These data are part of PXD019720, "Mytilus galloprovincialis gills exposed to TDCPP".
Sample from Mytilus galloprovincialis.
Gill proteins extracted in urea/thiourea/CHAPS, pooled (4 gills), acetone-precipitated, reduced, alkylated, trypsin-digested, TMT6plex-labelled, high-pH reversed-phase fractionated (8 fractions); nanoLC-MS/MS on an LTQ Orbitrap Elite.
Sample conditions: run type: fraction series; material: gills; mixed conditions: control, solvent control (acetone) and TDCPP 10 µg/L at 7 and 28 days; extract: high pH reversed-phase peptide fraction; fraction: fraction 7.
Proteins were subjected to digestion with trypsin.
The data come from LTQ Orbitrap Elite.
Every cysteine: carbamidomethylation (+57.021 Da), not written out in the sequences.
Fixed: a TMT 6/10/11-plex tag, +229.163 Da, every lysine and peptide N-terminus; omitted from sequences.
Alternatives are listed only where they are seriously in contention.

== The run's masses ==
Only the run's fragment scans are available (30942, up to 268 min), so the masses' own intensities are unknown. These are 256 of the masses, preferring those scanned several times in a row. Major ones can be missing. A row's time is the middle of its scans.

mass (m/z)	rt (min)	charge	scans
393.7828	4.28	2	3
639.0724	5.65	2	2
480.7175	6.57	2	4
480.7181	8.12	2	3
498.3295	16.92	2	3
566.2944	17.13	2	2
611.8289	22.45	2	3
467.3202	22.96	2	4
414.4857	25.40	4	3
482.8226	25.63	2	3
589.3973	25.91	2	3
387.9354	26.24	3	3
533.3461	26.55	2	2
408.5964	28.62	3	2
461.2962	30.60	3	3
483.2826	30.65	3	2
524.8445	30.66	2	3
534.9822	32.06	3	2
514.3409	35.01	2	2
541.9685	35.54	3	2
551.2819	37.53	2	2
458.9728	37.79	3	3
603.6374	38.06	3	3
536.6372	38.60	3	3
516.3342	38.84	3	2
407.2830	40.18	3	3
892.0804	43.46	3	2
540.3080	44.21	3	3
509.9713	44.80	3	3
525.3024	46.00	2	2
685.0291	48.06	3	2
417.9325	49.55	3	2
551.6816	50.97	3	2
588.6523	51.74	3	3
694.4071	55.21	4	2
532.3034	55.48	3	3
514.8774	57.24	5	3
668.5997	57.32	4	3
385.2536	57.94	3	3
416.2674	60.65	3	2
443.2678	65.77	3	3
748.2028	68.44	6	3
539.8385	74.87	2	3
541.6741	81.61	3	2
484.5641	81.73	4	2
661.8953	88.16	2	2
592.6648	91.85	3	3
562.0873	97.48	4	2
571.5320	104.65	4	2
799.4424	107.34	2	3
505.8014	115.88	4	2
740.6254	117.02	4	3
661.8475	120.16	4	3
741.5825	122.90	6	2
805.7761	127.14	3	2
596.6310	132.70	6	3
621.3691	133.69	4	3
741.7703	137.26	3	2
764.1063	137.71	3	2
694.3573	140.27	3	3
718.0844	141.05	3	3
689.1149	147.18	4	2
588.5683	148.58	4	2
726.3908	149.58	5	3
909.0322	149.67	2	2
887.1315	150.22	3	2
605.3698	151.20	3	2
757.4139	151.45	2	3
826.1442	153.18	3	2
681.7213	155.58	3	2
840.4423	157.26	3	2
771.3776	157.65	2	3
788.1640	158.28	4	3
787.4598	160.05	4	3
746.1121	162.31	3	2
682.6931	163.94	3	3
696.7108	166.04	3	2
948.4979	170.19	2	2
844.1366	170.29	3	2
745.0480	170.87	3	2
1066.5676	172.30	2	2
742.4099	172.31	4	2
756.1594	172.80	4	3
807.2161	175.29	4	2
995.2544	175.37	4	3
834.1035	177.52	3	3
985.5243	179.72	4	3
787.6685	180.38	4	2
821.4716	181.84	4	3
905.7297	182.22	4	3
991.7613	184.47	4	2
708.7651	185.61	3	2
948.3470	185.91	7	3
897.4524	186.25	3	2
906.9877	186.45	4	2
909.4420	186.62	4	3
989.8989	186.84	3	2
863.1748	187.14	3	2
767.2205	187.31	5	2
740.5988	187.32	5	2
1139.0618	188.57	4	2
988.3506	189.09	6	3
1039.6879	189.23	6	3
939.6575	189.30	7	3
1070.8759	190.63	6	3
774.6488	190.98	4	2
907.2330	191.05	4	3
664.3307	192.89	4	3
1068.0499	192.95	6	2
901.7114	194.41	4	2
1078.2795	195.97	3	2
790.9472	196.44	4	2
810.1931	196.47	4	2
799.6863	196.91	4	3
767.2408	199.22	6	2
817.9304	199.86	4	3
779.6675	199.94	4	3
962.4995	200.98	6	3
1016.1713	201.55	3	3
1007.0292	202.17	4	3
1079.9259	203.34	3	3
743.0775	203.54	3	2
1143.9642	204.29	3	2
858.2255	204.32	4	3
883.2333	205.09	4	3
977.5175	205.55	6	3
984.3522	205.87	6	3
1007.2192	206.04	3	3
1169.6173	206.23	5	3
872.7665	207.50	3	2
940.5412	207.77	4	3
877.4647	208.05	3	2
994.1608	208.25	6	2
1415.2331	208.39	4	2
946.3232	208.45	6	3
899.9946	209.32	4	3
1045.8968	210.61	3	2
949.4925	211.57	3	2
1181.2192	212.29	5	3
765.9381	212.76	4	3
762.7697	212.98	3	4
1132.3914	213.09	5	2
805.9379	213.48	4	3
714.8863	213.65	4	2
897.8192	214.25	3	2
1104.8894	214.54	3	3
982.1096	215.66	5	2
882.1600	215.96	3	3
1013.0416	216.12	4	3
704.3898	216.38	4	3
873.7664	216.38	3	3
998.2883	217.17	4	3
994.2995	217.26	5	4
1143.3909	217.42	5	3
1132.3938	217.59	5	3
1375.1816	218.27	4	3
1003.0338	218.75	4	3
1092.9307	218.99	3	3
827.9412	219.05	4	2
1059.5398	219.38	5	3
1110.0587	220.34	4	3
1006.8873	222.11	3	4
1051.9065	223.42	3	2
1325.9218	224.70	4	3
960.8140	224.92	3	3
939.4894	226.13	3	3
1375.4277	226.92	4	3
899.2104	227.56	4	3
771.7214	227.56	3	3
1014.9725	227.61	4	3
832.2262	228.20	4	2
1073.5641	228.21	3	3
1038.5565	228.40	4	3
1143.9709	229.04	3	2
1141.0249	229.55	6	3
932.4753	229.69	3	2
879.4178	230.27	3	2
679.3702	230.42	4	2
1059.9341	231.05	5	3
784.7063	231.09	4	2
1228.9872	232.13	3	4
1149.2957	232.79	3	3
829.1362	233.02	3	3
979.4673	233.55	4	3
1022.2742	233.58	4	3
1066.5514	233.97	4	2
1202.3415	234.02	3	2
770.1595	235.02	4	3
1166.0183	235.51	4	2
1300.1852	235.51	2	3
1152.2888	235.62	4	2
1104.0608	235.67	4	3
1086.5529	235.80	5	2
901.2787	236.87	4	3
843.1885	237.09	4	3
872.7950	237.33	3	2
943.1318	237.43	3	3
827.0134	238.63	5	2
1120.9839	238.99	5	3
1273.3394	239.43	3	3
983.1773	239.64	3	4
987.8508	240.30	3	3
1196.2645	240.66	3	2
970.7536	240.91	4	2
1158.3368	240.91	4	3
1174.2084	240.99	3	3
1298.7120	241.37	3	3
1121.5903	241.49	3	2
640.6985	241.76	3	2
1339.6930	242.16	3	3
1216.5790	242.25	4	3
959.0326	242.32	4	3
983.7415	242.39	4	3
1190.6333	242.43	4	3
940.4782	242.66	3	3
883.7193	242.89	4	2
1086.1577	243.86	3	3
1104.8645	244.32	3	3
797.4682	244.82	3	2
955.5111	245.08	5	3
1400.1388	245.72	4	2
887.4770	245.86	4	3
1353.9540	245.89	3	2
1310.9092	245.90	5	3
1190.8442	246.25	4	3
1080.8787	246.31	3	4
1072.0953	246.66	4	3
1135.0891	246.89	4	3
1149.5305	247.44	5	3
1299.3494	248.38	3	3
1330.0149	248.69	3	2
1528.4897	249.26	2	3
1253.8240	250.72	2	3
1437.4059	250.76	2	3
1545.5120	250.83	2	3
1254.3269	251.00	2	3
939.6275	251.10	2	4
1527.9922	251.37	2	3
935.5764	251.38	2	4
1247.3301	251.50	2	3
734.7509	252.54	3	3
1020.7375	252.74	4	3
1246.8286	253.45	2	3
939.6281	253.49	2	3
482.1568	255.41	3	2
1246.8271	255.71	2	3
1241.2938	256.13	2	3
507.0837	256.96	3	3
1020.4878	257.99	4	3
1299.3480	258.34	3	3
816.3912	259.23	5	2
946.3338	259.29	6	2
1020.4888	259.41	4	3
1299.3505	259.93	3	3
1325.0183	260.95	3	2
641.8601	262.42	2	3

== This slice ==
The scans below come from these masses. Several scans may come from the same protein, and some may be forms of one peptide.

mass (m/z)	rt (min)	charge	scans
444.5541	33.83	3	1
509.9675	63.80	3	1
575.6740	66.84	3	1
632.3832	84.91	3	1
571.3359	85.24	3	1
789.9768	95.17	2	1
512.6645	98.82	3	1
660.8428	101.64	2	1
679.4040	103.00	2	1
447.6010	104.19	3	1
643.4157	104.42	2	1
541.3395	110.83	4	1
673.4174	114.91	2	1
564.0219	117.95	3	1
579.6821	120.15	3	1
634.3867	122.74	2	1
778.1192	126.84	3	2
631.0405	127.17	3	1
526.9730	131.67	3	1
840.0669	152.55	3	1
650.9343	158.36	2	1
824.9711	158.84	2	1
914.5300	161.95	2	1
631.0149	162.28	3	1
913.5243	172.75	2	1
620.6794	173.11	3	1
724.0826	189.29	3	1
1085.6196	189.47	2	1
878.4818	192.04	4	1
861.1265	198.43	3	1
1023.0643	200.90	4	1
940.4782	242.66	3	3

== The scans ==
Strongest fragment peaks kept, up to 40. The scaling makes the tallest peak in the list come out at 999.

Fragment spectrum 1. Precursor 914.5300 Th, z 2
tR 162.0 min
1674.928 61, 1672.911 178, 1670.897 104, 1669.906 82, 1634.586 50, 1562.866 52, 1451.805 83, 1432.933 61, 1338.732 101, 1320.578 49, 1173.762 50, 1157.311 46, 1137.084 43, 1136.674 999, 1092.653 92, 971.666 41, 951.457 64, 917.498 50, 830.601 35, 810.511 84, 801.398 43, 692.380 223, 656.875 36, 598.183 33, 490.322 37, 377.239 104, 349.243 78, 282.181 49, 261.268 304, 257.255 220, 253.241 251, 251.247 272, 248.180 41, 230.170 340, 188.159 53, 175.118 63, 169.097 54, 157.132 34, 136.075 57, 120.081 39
Best candidate: FISDPQTPALLIQR
Confidence in the match: 90%
Runners-up: none in contention
Matched peaks: 120.08 (F immonium), 175.12 (y1), 230.17 (whole tag), 282.18 (internal PAL), 349.24 (a1), 377.24 (b1), 490.32 (b2), 692.38 (b4), 810.51 (y7), 917.50 (b6), 1136.67 (y10), 1338.73 (y12), 1451.81 (y13)

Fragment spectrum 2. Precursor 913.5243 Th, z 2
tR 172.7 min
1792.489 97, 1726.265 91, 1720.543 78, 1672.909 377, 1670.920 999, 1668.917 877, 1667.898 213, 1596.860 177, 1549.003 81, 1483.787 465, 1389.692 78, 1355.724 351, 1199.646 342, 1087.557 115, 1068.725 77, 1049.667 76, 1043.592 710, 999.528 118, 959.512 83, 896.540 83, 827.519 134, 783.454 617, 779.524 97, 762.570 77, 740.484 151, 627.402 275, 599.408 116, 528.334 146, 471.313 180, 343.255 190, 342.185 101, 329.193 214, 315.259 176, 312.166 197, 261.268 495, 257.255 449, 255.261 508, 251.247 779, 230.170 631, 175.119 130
Best candidate: LQGVLSSEPLMLPGR
Confidence in the match: 99%
Runners-up: none in contention
Matched peaks: 175.12 (y1), 230.17 (whole tag), 312.17 (y3-NH3), 315.26 (a1), 329.19 (y3), 342.19 (internal PLM), 343.26 (b1), 471.31 (b2), 528.33 (b3), 599.41 (a4), 627.40 (b4), 740.48 (b5), 783.45 (y7), 827.52 (b6), 896.54 (b7-H2O), 999.53 (y9), 1043.59 (b8), 1199.65 (y11), 1355.72 (y13), 1483.79 (y14)

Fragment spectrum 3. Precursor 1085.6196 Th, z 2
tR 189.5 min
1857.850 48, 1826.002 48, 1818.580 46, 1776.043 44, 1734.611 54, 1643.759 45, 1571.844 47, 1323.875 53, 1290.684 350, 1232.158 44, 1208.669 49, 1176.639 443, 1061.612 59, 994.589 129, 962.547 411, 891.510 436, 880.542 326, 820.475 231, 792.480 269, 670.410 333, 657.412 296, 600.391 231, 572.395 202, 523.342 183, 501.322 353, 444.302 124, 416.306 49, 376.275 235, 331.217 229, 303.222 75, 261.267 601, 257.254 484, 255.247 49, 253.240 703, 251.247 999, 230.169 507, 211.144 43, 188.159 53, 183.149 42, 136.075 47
Best candidate: TLGVGYAAVDNPIFFK
Confidence in the match: 99%
Runners-up: none in contention
Matched peaks: 136.08 (Y immonium), 183.15 (internal PI-CO), 211.14 (internal PI), 230.17 (whole tag), 303.22 (a1), 331.22 (b1), 376.28 (y1), 416.31 (a2), 444.30 (b2), 501.32 (b3), 523.34 (y2), 572.40 (a4), 600.39 (b4), 657.41 (b5), 670.41 (y3), 792.48 (a6), 820.48 (b6), 880.54 (y5), 891.51 (b7), 962.55 (b8), 994.59 (y6), 1061.61 (b9), 1176.64 (b10), 1290.68 (b11)

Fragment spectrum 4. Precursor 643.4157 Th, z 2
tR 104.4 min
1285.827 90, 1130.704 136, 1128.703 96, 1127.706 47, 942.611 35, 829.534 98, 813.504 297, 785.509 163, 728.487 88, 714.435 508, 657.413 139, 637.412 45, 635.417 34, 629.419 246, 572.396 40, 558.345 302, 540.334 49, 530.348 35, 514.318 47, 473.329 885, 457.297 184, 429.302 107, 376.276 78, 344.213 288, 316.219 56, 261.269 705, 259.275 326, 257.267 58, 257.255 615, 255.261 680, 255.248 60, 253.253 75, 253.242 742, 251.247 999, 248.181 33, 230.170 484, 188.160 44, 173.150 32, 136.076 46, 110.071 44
Best candidate: NLTVGVPK
Confidence in the match: 99%
Runners-up: none in contention
Matched peaks: 230.17 (whole tag), 316.22 (a1), 344.21 (b1), 376.28 (y1), 429.30 (a2), 457.30 (b2), 473.33 (y2), 530.35 (a3), 540.33 (b3-H2O), 558.35 (b3), 572.40 (y3), 629.42 (y4), 657.41 (b4), 714.44 (b5), 728.49 (y5), 785.51 (a6), 813.50 (b6), 829.53 (y6), 942.61 (y7), 1285.83 (precursor)

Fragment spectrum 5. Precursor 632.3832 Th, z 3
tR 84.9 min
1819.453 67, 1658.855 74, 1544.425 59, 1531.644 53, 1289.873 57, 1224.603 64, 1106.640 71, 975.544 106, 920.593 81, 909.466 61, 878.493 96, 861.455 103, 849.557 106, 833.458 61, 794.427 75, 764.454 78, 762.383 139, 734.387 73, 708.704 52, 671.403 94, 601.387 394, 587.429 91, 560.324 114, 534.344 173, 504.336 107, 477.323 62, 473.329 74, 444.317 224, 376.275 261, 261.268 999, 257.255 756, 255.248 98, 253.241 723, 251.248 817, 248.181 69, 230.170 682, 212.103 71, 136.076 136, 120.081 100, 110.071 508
Best candidate: KVYAPNYPQK
Confidence in the match: 99%
Runners-up: none in contention
Matched peaks: 136.08 (Y immonium), 230.17 (whole tag), 376.28 (y1), 504.34 (y2), 587.43 (b1), 601.39 (y3), 764.45 (y4), 849.56 (b3), 878.49 (y5), 920.59 (b4), 975.54 (y6)

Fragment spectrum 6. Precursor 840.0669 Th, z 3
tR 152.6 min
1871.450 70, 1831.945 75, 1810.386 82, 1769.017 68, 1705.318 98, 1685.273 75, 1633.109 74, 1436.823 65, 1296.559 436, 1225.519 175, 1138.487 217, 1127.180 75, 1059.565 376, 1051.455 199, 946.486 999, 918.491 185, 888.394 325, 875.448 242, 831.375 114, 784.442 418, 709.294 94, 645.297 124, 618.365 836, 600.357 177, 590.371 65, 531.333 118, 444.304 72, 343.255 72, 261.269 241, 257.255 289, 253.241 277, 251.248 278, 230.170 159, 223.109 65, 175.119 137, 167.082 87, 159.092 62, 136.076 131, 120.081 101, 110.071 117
Best candidate: LTSSPCALVASSYGWSGNM[Oxidation]ER
Confidence in the match: 90%
Runners-up: none in contention
Matched peaks: 136.08 (Y immonium), 159.09 (W immonium), 175.12 (y1), 230.17 (whole tag), 343.26 (b1), 444.30 (b2), 531.33 (b3), 590.37 (a4), 600.36 (b4-H2O), 618.37 (b4), 645.30 (y6-CH4SO), 709.29 (y6), 831.38 (y7-CH4SO), 875.45 (b6), 888.39 (y8-CH4SO), 918.49 (a7), 946.49 (b7), 1051.46 (y9-CH4SO), 1059.57 (b8), 1138.49 (y10-CH4SO), 1225.52 (y11-CH4SO), 1296.56 (y12-CH4SO)

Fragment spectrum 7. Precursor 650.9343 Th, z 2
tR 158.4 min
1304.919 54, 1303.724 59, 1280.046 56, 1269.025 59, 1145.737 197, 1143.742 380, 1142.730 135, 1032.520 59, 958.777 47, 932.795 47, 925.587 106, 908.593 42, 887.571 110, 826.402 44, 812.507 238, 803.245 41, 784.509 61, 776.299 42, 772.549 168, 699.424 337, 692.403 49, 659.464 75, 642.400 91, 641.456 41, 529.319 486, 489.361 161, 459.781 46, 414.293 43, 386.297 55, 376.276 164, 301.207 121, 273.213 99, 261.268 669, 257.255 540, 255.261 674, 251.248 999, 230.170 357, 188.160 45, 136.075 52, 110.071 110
Best candidate: ALDLGILK
Confidence in the match: 99%
Runners-up: none in contention
Matched peaks: 230.17 (whole tag), 273.21 (a1), 301.21 (b1), 376.28 (y1), 386.30 (a2), 414.29 (b2), 489.36 (y2), 529.32 (b3), 641.46 (y4-H2O), 642.40 (b4), 659.46 (y4), 699.42 (b5), 772.55 (y5), 784.51 (a6), 812.51 (b6), 887.57 (y6), 925.59 (b7)

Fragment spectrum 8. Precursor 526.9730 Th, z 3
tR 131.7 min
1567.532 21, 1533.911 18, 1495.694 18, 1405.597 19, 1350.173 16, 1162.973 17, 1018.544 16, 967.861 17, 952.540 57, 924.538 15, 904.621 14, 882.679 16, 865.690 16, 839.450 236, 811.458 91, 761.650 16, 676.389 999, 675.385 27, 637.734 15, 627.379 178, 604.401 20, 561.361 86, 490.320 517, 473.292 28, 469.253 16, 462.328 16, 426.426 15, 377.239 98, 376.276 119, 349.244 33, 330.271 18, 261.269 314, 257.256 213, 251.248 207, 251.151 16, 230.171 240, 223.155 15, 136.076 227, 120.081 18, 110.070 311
Best candidate: FLADYLHNK
Confidence in the match: 99%
Runners-up: none in contention
Matched peaks: 110.07 (H immonium), 120.08 (F immonium), 136.08 (Y immonium), 223.16 (internal LH-CO), 230.17 (whole tag), 251.15 (internal LH), 349.24 (a1), 376.28 (y1), 377.24 (b1), 462.33 (a2), 473.29 (y2-NH3), 490.32 (b2), 561.36 (b3), 627.38 (y3), 676.39 (b4), 811.46 (a5), 839.45 (b5), 924.54 (a6), 952.54 (b6), 1018.54 (y6)

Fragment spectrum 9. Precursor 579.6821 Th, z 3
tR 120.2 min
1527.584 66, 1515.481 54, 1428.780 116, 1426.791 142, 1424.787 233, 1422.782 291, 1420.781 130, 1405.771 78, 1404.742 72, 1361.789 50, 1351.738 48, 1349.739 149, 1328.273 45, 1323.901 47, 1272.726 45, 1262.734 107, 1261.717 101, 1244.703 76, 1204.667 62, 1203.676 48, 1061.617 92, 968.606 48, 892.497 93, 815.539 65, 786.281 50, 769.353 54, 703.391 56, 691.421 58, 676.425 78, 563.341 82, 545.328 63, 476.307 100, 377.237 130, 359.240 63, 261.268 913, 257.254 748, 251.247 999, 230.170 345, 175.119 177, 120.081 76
Best candidate: FVSLTDKEALR
Confidence in the match: 99%
Runners-up: none in contention
Matched peaks: 120.08 (F immonium), 175.12 (y1), 230.17 (whole tag), 359.24 (y3), 377.24 (b1), 476.31 (b2), 545.33 (b3-H2O), 563.34 (b3), 676.43 (b4), 892.50 (b6), 1061.62 (y7), 1244.70 (y9-NH3), 1261.72 (y9), 1361.79 (b8-NH3)

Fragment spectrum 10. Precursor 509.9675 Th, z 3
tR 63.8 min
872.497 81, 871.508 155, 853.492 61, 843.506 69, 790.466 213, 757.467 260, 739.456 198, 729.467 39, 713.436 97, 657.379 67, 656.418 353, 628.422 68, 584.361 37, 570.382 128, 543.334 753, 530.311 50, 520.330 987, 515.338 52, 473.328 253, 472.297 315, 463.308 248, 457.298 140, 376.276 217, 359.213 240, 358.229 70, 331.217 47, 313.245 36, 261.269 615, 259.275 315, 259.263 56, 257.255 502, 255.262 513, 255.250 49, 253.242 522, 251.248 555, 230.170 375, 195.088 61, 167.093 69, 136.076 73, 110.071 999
Best candidate: EIALTNHGSK
Confidence in the match: 99%
Runners-up: none in contention
Matched peaks: 110.07 (H immonium), 167.09 (internal HG-CO), 195.09 (internal HG), 230.17 (whole tag), 331.22 (a1), 359.21 (b1), 376.28 (y1), 463.31 (y2), 472.30 (b2), 515.34 (a3), 520.33 (y3), 543.33 (b3), 628.42 (a4), 656.42 (b4), 729.47 (a5), 739.46 (b5-H2O), 757.47 (b5), 853.49 (b6-H2O), 871.51 (b6)

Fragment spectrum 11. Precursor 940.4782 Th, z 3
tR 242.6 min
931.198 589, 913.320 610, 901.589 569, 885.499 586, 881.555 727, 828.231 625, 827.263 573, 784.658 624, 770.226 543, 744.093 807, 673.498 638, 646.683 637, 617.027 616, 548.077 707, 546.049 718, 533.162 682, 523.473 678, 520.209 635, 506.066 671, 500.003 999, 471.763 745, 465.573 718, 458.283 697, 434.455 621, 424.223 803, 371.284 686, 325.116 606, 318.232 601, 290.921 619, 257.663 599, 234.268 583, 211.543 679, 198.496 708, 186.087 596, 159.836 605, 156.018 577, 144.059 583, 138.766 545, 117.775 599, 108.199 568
Best candidate: unassigned

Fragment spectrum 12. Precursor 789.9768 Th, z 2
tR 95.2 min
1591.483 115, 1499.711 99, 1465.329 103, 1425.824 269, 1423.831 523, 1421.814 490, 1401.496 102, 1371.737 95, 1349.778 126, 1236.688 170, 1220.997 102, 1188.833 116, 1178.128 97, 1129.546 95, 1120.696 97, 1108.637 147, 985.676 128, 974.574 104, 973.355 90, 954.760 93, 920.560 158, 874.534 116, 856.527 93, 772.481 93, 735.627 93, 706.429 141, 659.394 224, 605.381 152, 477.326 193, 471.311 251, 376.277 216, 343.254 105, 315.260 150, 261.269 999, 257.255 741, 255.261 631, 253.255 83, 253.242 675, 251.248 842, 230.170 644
Best candidate: LQTSLTTQTK
Confidence in the match: 99%
Runners-up: none in contention
Matched peaks: 230.17 (whole tag), 315.26 (a1), 343.25 (b1), 376.28 (y1), 471.31 (b2), 477.33 (y2), 605.38 (y3), 659.39 (b4), 706.43 (y4), 772.48 (b5), 920.56 (y6), 974.57 (b7), 1108.64 (y8), 1236.69 (y9)

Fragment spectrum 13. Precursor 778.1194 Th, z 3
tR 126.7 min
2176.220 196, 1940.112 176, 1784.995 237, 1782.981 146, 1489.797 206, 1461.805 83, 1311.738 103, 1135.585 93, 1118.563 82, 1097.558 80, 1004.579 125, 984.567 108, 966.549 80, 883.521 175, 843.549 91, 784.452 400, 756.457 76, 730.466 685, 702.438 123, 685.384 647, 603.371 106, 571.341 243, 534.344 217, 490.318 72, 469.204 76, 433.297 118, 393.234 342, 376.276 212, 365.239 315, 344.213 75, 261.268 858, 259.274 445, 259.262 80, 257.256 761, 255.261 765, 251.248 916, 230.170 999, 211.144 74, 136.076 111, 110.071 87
Best candidate: YPLVYRPQNEIPVTGK
Confidence in the match: 99%
Runners-up: none in contention
Matched peaks: 136.08 (Y immonium), 230.17 (whole tag), 365.24 (a1), 376.28 (y1), 393.23 (b1), 433.30 (y2), 469.20 (internal PQNE), 534.34 (y3), 603.37 (b3), 702.44 (b4), 730.47 (y5), 843.55 (y6), 1004.58 (b6-NH3), 1311.74 (y10), 1461.81 (a10), 1489.80 (b10), 1940.11 (y15)

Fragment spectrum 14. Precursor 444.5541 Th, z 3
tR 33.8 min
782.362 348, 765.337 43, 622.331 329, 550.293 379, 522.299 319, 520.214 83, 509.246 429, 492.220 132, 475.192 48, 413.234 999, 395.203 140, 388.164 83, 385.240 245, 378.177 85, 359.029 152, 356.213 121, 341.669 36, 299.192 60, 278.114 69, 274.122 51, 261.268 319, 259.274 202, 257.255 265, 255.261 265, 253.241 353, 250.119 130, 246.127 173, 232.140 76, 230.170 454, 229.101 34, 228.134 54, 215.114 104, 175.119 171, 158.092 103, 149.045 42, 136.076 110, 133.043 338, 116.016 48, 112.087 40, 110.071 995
Best candidate: S[Dehydrated]GGHCINYGR
Confidence in the match: 90%
Runners-up: none in contention
Matched peaks: 110.07 (H immonium), 112.09 (R-NH3 immonium), 133.04 (C(cam) immonium), 136.08 (Y immonium), 158.09 (y1-NH3), 175.12 (y1), 215.11 (y2-NH3), 228.13 (internal IN), 230.17 (whole tag), 232.14 (y2), 246.13 (internal CI-CO), 250.12 (internal NY-CO), 274.12 (internal CI), 278.11 (internal NY), 299.19 (b1), 356.21 (b2), 378.18 (y3-NH3), 385.24 (a3), 388.16 (internal CIN), 395.20 (y3), 413.23 (b3), 492.22 (y4-NH3), 509.25 (y4), 522.30 (a4), 550.29 (b4), 622.33 (y5), 765.34 (y6-NH3), 782.36 (y6)

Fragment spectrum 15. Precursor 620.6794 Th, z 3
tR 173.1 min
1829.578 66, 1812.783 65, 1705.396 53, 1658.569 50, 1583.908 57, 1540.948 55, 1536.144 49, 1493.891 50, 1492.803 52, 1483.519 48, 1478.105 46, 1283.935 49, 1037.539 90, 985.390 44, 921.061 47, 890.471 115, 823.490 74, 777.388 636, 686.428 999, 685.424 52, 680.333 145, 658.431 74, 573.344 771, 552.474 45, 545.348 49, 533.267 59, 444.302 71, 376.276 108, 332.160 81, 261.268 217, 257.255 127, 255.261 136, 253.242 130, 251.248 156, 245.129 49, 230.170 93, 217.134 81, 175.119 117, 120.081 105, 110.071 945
Best candidate: TIEIHFLPFSVGDR
Confidence in the match: 99%
Runners-up: none in contention
Matched peaks: 110.07 (H immonium), 120.08 (F immonium), 175.12 (y1), 217.13 (internal PF-CO), 230.17 (whole tag), 245.13 (internal PF), 332.16 (y6-NH3²⁺), 444.30 (b2), 533.27 (y5), 545.35 (a3), 573.34 (b3), 658.43 (a4), 680.33 (y6), 686.43 (b4), 777.39 (y7), 823.49 (b5), 890.47 (y8), 1037.54 (y9)

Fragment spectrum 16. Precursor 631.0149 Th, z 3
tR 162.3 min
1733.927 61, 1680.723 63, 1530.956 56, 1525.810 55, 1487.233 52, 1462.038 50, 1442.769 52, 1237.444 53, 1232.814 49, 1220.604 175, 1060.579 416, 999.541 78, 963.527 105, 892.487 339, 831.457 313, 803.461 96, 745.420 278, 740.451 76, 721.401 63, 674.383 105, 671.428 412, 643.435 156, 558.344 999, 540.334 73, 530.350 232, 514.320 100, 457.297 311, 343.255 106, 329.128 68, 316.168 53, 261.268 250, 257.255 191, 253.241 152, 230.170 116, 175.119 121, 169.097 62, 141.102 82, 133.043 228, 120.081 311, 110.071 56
Best candidate: INTICPAFADTALVR
Confidence in the match: 99%
Runners-up: none in contention
Matched peaks: 120.08 (F immonium), 133.04 (C(cam) immonium), 141.10 (internal PA-CO), 169.10 (internal PA), 175.12 (y1), 230.17 (whole tag), 316.17 (internal PAF), 329.13 (internal CPA), 343.26 (b1), 457.30 (b2), 530.35 (a3), 540.33 (b3-H2O), 558.34 (b3), 643.44 (a4), 671.43 (b4), 674.38 (y6), 745.42 (y7), 803.46 (a5), 831.46 (b5), 892.49 (y8), 963.53 (y9), 999.54 (b7), 1060.58 (y10), 1220.60 (y11)

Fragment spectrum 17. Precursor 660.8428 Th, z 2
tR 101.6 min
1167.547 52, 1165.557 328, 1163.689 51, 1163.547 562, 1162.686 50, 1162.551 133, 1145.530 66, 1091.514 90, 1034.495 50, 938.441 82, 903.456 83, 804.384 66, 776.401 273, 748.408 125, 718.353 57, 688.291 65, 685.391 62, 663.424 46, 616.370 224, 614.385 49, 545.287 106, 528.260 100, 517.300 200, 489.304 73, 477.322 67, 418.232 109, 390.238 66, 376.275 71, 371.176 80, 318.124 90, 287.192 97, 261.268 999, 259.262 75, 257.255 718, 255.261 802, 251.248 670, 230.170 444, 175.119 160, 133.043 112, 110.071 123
Best candidate: GMVVCPLCR
Confidence in the match: 99%
Runners-up: none in contention
Matched peaks: 133.04 (C(cam) immonium), 175.12 (y1), 230.17 (whole tag), 287.19 (b1), 318.12 (y2-NH3), 371.18 (internal CPL), 390.24 (a2), 418.23 (b2), 489.30 (a3), 517.30 (b3), 528.26 (y4-NH3), 545.29 (y4), 616.37 (b4), 688.29 (y5-NH3), 748.41 (a5), 776.40 (b5), 804.38 (y6), 903.46 (y7), 1034.50 (y8)

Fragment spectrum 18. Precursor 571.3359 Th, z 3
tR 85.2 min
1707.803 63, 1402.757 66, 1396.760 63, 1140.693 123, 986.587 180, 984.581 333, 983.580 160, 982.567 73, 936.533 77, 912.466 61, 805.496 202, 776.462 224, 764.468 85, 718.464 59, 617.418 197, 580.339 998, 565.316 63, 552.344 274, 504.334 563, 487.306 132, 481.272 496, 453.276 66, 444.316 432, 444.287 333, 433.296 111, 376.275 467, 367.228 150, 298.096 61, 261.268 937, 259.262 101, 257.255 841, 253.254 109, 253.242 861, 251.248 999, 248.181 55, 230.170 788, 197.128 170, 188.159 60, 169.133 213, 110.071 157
Best candidate: HNVPVMSTIQK
Confidence in the match: 99%
Runners-up: none in contention
Matched peaks: 110.07 (H immonium), 230.17 (whole tag), 367.23 (b1), 376.28 (y1), 453.28 (a2), 481.27 (b2), 487.31 (y2-NH3), 504.33 (y2), 552.34 (a3), 580.34 (b3), 617.42 (y3), 718.46 (y4), 776.46 (b5), 805.50 (y5), 936.53 (y6)

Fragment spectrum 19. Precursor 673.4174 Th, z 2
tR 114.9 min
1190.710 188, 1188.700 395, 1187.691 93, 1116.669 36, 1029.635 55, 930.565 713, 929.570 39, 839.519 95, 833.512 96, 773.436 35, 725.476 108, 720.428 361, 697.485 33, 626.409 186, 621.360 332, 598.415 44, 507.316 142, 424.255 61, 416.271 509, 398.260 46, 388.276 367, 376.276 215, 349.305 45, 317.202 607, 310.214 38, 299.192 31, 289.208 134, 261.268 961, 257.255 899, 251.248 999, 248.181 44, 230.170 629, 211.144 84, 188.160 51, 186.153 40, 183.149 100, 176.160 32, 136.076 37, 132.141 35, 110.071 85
Best candidate: SVPIVNMK
Confidence in the match: 99%
Runners-up: none in contention
Matched peaks: 183.15 (internal PI-CO), 211.14 (internal PI), 230.17 (whole tag), 289.21 (a1), 310.21 (internal VPI), 317.20 (b1), 376.28 (y1), 388.28 (a2), 398.26 (b2-H2O), 416.27 (b2), 424.26 (internal PIVN), 507.32 (y2), 598.42 (a4), 621.36 (y3), 626.41 (b4), 697.49 (a5), 720.43 (y4), 725.48 (b5), 833.51 (y5), 839.52 (b6), 930.57 (y6), 1029.64 (y7)

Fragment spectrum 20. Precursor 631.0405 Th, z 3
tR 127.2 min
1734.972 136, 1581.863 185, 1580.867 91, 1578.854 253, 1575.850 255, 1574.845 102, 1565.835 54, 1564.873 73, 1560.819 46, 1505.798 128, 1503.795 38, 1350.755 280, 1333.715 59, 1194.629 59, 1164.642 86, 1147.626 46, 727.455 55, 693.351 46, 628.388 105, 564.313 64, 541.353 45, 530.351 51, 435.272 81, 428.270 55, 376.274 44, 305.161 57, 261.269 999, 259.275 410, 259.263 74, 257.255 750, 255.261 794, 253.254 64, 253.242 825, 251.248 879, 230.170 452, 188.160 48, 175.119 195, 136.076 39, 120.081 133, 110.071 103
Best candidate: PTISVNKEELFR
Confidence in the match: 99%
Runners-up: none in contention
Matched peaks: 120.08 (F immonium), 175.12 (y1), 230.17 (whole tag), 305.16 (y2-NH3), 428.27 (b2), 435.27 (y3), 541.35 (b3), 564.31 (y4), 628.39 (b4), 693.35 (y5), 727.46 (b5), 1147.63 (y7-NH3), 1164.64 (y7), 1333.72 (y9-NH3), 1350.76 (y9), 1564.87 (y11)

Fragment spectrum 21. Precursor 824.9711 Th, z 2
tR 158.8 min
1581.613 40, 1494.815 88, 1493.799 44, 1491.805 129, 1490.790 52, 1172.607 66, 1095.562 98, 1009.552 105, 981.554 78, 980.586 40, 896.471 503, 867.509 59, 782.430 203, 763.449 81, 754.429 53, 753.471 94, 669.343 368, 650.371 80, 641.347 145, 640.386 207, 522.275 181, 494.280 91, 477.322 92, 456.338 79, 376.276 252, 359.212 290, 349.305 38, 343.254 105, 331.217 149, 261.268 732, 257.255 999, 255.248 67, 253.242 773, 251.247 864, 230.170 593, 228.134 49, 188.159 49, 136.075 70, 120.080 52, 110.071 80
Best candidate: EYFLNIYTK
Confidence in the match: 99%
Runners-up: none in contention
Matched peaks: 120.08 (F immonium), 136.08 (Y immonium), 230.17 (whole tag), 331.22 (a1), 359.21 (b1), 376.28 (y1), 477.32 (y2), 494.28 (a2), 522.28 (b2), 640.39 (y3), 641.35 (a3), 669.34 (b3), 753.47 (y4), 754.43 (a4), 782.43 (b4), 867.51 (y5), 896.47 (b5), 981.55 (a6), 1009.55 (b6), 1172.61 (b7)

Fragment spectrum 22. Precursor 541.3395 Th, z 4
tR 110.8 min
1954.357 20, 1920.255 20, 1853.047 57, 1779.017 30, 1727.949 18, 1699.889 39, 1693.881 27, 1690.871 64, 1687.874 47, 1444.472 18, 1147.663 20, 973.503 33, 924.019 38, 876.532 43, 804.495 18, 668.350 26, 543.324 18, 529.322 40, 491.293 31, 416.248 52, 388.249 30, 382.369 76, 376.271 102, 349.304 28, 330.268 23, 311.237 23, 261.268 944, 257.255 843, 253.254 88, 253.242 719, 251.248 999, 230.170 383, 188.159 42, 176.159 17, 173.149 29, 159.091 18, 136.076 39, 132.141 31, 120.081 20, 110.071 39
Best candidate: WLKEDALKDK
Confidence in the match: 90%
Runners-up: none in contention
Matched peaks: 159.09 (W immonium), 230.17 (whole tag), 376.27 (y1), 388.25 (a1), 416.25 (b1), 491.29 (y2)

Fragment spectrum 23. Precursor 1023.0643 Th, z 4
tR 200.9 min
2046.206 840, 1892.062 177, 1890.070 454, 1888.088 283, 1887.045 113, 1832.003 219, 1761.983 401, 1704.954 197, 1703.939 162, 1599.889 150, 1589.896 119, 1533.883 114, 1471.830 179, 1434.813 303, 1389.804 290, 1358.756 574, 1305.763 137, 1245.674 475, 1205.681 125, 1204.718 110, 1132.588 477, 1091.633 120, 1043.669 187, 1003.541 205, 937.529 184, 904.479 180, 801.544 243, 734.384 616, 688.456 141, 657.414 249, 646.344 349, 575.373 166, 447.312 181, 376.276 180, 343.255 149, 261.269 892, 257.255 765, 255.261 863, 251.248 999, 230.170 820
Best candidate: AMVDAMKPGSVIVDLAAEAGGNVETIKPGELYR
Confidence in the match: 90%
Runners-up: none in contention
Matched peaks: 230.17 (whole tag), 646.34 (b4), 734.38 (y6), 1091.63 (y7), 1204.72 (y8), 1205.68 (b7), 1305.76 (y9), 1434.81 (y10), 1533.88 (y11), 1704.95 (y13), 1761.98 (y14)

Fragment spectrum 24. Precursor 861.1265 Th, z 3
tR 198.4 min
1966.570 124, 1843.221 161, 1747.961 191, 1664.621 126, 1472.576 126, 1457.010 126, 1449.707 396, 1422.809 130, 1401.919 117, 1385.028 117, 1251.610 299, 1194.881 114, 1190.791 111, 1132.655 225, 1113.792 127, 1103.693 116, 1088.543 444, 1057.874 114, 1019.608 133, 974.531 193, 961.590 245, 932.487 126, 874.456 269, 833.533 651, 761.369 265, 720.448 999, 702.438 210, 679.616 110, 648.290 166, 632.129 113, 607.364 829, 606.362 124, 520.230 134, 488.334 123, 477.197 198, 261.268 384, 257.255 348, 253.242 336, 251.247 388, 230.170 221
Best candidate: YLTILQGNPTYDVLIQANCR
Confidence in the match: 99%
Runners-up: none in contention
Matched peaks: 230.17 (whole tag), 477.20 (internal PTYD), 520.23 (y4), 607.36 (b3), 648.29 (y5), 702.44 (b4-H2O), 720.45 (b4), 761.37 (y6), 833.53 (b5), 874.46 (y7), 961.59 (b6), 1088.54 (y9), 1132.66 (b8), 1251.61 (y10), 1449.71 (y12)

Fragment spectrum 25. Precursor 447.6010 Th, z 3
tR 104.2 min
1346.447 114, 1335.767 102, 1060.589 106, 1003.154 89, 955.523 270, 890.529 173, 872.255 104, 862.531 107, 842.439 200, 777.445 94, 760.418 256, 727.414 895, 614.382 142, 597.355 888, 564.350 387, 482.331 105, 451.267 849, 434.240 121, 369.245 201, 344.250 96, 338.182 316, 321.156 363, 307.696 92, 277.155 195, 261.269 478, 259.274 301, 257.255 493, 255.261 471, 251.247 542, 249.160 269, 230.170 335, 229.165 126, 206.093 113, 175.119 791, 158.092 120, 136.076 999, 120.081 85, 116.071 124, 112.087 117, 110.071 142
Best candidate: RIDYILYR
Confidence in the match: 99%
Runners-up: none in contention
Matched peaks: 112.09 (R-NH3 immonium), 136.08 (Y immonium), 158.09 (y1-NH3), 175.12 (y1), 230.17 (whole tag), 249.16 (internal YI-CO), 277.16 (internal YI), 307.70 (b3²⁺), 321.16 (y2-NH3), 338.18 (y2), 434.24 (y3-NH3), 451.27 (y3), 482.33 (b2-NH3), 564.35 (y4), 597.36 (b3-NH3), 614.38 (b3), 727.41 (y5), 760.42 (b4-NH3), 777.45 (b4), 842.44 (y6), 862.53 (a5), 890.53 (b5), 955.52 (y7)

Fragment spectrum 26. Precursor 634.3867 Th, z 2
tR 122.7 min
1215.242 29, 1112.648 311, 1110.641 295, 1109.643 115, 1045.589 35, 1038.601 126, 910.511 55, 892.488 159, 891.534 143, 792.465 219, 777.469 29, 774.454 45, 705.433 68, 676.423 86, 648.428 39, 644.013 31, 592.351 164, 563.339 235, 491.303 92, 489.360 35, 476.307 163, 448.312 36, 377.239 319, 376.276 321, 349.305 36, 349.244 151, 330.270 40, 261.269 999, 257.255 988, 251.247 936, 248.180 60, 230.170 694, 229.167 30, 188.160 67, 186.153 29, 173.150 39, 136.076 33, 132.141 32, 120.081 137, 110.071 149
Against scan 9, the neutral mass is about 469.27 Da lighter. Shared peaks include scan 9's b1, b2, b3 and b4. Moved by the same mass: that scan's y7 to 592.35 (y3 here), y9 to 792.47 (y5 here).
Best candidate: FVSLTDK
Confidence in the match: 99%
Runners-up: none in contention
Matched peaks: 120.08 (F immonium), 230.17 (whole tag), 349.24 (a1), 376.28 (y1), 377.24 (b1), 448.31 (a2), 476.31 (b2), 491.30 (y2), 563.34 (b3), 592.35 (y3), 648.43 (a4), 676.42 (b4), 705.43 (y4), 774.45 (y5-H2O), 777.47 (b5), 792.47 (y5), 891.53 (y6)

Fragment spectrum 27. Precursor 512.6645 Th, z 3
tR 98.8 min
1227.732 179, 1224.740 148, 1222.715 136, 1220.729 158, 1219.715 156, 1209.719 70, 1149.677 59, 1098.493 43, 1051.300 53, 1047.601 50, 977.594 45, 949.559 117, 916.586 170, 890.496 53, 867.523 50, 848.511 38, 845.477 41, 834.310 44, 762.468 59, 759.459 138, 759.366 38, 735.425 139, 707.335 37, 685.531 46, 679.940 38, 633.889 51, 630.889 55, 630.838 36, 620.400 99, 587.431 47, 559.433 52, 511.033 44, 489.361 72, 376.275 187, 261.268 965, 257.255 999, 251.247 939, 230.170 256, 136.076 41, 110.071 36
Best candidate: KTLDMIK
Confidence in the match: 98%
Runners-up: none in contention
Matched peaks: 230.17 (whole tag), 376.28 (y1), 489.36 (y2), 559.43 (a1), 587.43 (b1), 620.40 (y3), 735.43 (y4), 848.51 (y5), 916.59 (b4), 949.56 (y6)

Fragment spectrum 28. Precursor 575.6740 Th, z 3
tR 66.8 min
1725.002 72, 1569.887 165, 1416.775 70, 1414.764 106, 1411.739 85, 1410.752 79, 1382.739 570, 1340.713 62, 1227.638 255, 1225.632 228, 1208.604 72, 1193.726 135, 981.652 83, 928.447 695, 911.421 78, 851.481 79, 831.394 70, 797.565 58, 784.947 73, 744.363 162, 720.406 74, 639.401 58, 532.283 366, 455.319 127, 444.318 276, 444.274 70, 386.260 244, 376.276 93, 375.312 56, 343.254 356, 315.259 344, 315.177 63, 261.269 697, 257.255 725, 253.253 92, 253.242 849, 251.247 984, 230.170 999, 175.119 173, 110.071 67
Best candidate: LPKPSPDQQTR
Confidence in the match: 99%
Runners-up: none in contention
Matched peaks: 175.12 (y1), 230.17 (whole tag), 315.26 (a1), 343.25 (b1), 532.28 (y4), 639.40 (internal PKPS), 744.36 (y6), 797.57 (b3), 831.39 (y7), 851.48 (internal PKPSPD), 911.42 (y8-NH3), 928.45 (y8), 981.65 (b5), 1193.73 (b7), 1725.00 (precursor)

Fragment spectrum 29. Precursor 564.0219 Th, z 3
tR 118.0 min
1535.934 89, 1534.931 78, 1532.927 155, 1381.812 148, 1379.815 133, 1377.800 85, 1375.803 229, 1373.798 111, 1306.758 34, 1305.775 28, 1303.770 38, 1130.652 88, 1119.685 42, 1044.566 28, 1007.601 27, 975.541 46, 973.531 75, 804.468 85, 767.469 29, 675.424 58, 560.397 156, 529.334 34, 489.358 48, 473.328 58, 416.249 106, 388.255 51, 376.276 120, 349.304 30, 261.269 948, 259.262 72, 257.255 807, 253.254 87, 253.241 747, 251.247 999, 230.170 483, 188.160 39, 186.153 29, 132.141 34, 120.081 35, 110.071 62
Best candidate: WLKEDALK
Confidence in the match: 90%
Runners-up: none in contention
Matched peaks: 230.17 (whole tag), 376.28 (y1), 388.26 (a1), 416.25 (b1), 489.36 (y2), 529.33 (b2), 560.40 (y3), 675.42 (y4), 804.47 (y5), 1130.65 (b5)

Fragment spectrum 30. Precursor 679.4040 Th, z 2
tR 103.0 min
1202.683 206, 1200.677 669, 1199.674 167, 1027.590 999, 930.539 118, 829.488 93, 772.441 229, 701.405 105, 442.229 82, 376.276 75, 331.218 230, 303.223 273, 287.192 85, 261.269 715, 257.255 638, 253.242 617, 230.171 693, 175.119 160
Best candidate: TPTTAALANLR
Confidence in the match: 99%
Runners-up: none in contention
Matched peaks: 175.12 (y1), 230.17 (whole tag), 303.22 (a1), 331.22 (b1), 442.23 (internal PTTAA), 701.41 (b5), 772.44 (b6), 829.49 (y8), 930.54 (y9), 1027.59 (y10)

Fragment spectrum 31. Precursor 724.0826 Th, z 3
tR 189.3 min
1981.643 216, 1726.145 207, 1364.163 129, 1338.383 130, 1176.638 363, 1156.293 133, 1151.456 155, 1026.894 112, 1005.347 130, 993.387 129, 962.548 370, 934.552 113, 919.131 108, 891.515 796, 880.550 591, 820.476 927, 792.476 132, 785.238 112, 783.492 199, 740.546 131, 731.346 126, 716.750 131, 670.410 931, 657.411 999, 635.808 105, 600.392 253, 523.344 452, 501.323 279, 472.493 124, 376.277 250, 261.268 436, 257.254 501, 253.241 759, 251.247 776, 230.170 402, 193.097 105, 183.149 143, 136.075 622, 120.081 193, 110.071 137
Same neutral mass as scan 3, at another charge and at about the same time. Shared peaks include scan 3's b6, b7, b8, b10, y1, y2, y3 and y5.
Best candidate: TLGVGYAAVDNPIFFK
Confidence in the match: 99%
Runners-up: none in contention
Matched peaks: 120.08 (F immonium), 136.08 (Y immonium), 230.17 (whole tag), 376.28 (y1), 501.32 (b3), 523.34 (y2), 600.39 (b4), 657.41 (b5), 670.41 (y3), 783.49 (y4), 792.48 (a6), 820.48 (b6), 880.55 (y5), 891.52 (b7), 934.55 (a8), 962.55 (b8), 1176.64 (b10)

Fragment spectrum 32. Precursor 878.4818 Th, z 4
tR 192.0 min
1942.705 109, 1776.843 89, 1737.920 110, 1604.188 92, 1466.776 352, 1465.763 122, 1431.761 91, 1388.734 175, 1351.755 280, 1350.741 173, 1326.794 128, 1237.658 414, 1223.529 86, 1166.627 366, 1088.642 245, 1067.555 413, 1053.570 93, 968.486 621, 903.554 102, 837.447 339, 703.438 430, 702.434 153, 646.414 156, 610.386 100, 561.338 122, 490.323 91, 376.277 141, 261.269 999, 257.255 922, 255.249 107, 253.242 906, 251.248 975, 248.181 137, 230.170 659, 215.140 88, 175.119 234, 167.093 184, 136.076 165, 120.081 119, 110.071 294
Best candidate: TKVDADANDQTAKDLAVVMFETATLR
Confidence in the match: 90%
Runners-up: none in contention
Matched peaks: 120.08 (F immonium), 175.12 (y1), 230.17 (whole tag), 561.34 (y5), 837.45 (y7), 968.49 (y8), 1053.57 (y17-NH3²⁺), 1067.56 (y9), 1088.64 (b6), 1166.63 (y10), 1237.66 (y11), 1350.74 (y12), 1351.76 (y12 iso1), 1388.73 (b9), 1465.76 (y13), 1466.78 (b21-H2O²⁺)

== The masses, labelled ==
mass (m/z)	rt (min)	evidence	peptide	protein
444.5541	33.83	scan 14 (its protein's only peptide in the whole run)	S[Dehydrated]GGHCINYGR	Uncharacterized protein (A0A8B6G2P8) (rests on one peptide)
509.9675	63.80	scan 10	EIALTNHGSK	Calponin-homology (CH) domain-containing protein (A0A8B6DES3)
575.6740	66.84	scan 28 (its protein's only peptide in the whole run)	LPKPSPDQQTR	Uncharacterized protein (A0A8B6D6F2) (rests on one peptide)
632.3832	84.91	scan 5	KVYAPNYPQK	Protein SSUH2 homolog (A0A8B6GUS4)
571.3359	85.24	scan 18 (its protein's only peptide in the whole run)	HNVPVMSTIQK	Uncharacterized protein (A0A8B6H2V7) (rests on one peptide)
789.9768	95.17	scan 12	LQTSLTTQTK	Uncharacterized protein (A0A8B6HMS4)
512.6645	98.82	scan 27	KTLDMIK	Heat shock protein 90kDa beta (A0A8B6BR27)
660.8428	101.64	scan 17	GMVVCPLCR	Protein SSUH2 homolog (A0A8B6GUS4)
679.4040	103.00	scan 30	TPTTAALANLR	Uncharacterized protein (A0A8B6HMS4)
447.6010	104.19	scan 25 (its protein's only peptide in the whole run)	RIDYILYR	sphingomyelin phosphodiesterase (A0A8B6DKK4) (rests on one peptide)
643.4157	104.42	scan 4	NLTVGVPK	NAD(P) transhydrogenase, mitochondrial (A0A8B6HSX3)
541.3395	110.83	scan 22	WLKEDALKDK	Heat shock protein 90kDa beta (A0A8B6BR27)
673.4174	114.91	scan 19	SVPIVNMK	Collagen, type XVIII, alpha (A0A8B6F7Q1)
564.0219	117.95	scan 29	WLKEDALK	Heat shock protein 90kDa beta (A0A8B6BR27)
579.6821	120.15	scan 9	FVSLTDKEALR	Heat shock protein 90kDa beta (A0A8B6BR27)
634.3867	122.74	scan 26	FVSLTDK	Heat shock protein 90kDa beta (A0A8B6BR27)
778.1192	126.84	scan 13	YPLVYRPQNEIPVTGK	Calponin-homology (CH) domain-containing protein (A0A8B6DES3)
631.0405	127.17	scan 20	PTISVNKEELFR	Phenylalanyl-tRNA synthetase beta chain (A0A8B6HDM8)
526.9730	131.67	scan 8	FLADYLHNK	Alpha-galactosidase (A0A8B6CH25)
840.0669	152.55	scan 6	LTSSPCALVASSYGWSGNM[Oxidation]ER	Heat shock protein 90kDa beta (A0A8B6BR27)
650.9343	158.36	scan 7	ALDLGILK	Calponin-homology (CH) domain-containing protein (A0A8B6DES3)
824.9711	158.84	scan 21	EYFLNIYTK	Peptidyl-prolyl cis-trans isomerase (A0A8B6BHA3)
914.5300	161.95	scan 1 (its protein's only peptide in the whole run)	FISDPQTPALLIQR	Uncharacterized protein (A0A8B6C4F2) (rests on one peptide)
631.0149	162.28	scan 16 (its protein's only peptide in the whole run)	INTICPAFADTALVR	15-hydroxyprostaglandin dehydrogenase [NAD(+)] (A0A8B6E0Z9) (rests on one peptide)
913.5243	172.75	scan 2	LQGVLSSEPLMLPGR	NAD(P) transhydrogenase, mitochondrial (A0A8B6HSX3)
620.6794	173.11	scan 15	TIEIHFLPFSVGDR	Calponin-homology (CH) domain-containing protein (A0A8B6DES3)
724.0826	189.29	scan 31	TLGVGYAAVDNPIFFK	NAD(P) transhydrogenase, mitochondrial (A0A8B6HSX3)
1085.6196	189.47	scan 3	TLGVGYAAVDNPIFFK	NAD(P) transhydrogenase, mitochondrial (A0A8B6HSX3)
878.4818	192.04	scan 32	TKVDADANDQTAKDLAVVMFETATLR	Heat shock protein 90kDa beta (A0A8B6BR27)
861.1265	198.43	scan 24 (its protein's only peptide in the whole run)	YLTILQGNPTYDVLIQANCR	DUF19 domain-containing protein (A0A8B6C044) (rests on one peptide)
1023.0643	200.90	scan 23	AMVDAMKPGSVIVDLAAEAGGNVETIKPGELYR	NAD(P) transhydrogenase, mitochondrial (A0A8B6HSX3)
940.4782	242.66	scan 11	unknown	-

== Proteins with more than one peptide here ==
- Scans 2, 3, 4, 23 and 31: 4 peptides of NAD(P) transhydrogenase, mitochondrial (MGAL_10B079845, A0A8B6HSX3). These scans cover residues 51-58, 324-356, 744-758 and 1025-1040 of its 1068 residues.
- Scans 5 and 17: 2 peptides of Protein SSUH2 homolog (MGAL_10B003891, A0A8B6GUS4). These scans cover residues 382-390 and 503-512 of its 520 residues.
- Scans 6, 9, 22, 26, 27, 29 and 32: 7 peptides of Heat shock protein 90kDa beta (MGAL_10B072105, A0A8B6BR27). These scans cover residues 121-131, 476-482, 629-638, 648-668 and 707-732 of its 1209 residues.
- Scans 7, 10, 13 and 15: 4 peptides of Calponin-homology (CH) domain-containing protein (MGAL_10B049291, A0A8B6DES3). These scans cover residues 130-139, 1225-1232, 2104-2117 and 2398-2413 of its 2784 residues.
- Scans 12 and 30: 2 peptides of Uncharacterized protein (MGAL_10B026829, A0A8B6HMS4). These scans cover residues 852-862 and 1081-1090 of its 1111 residues.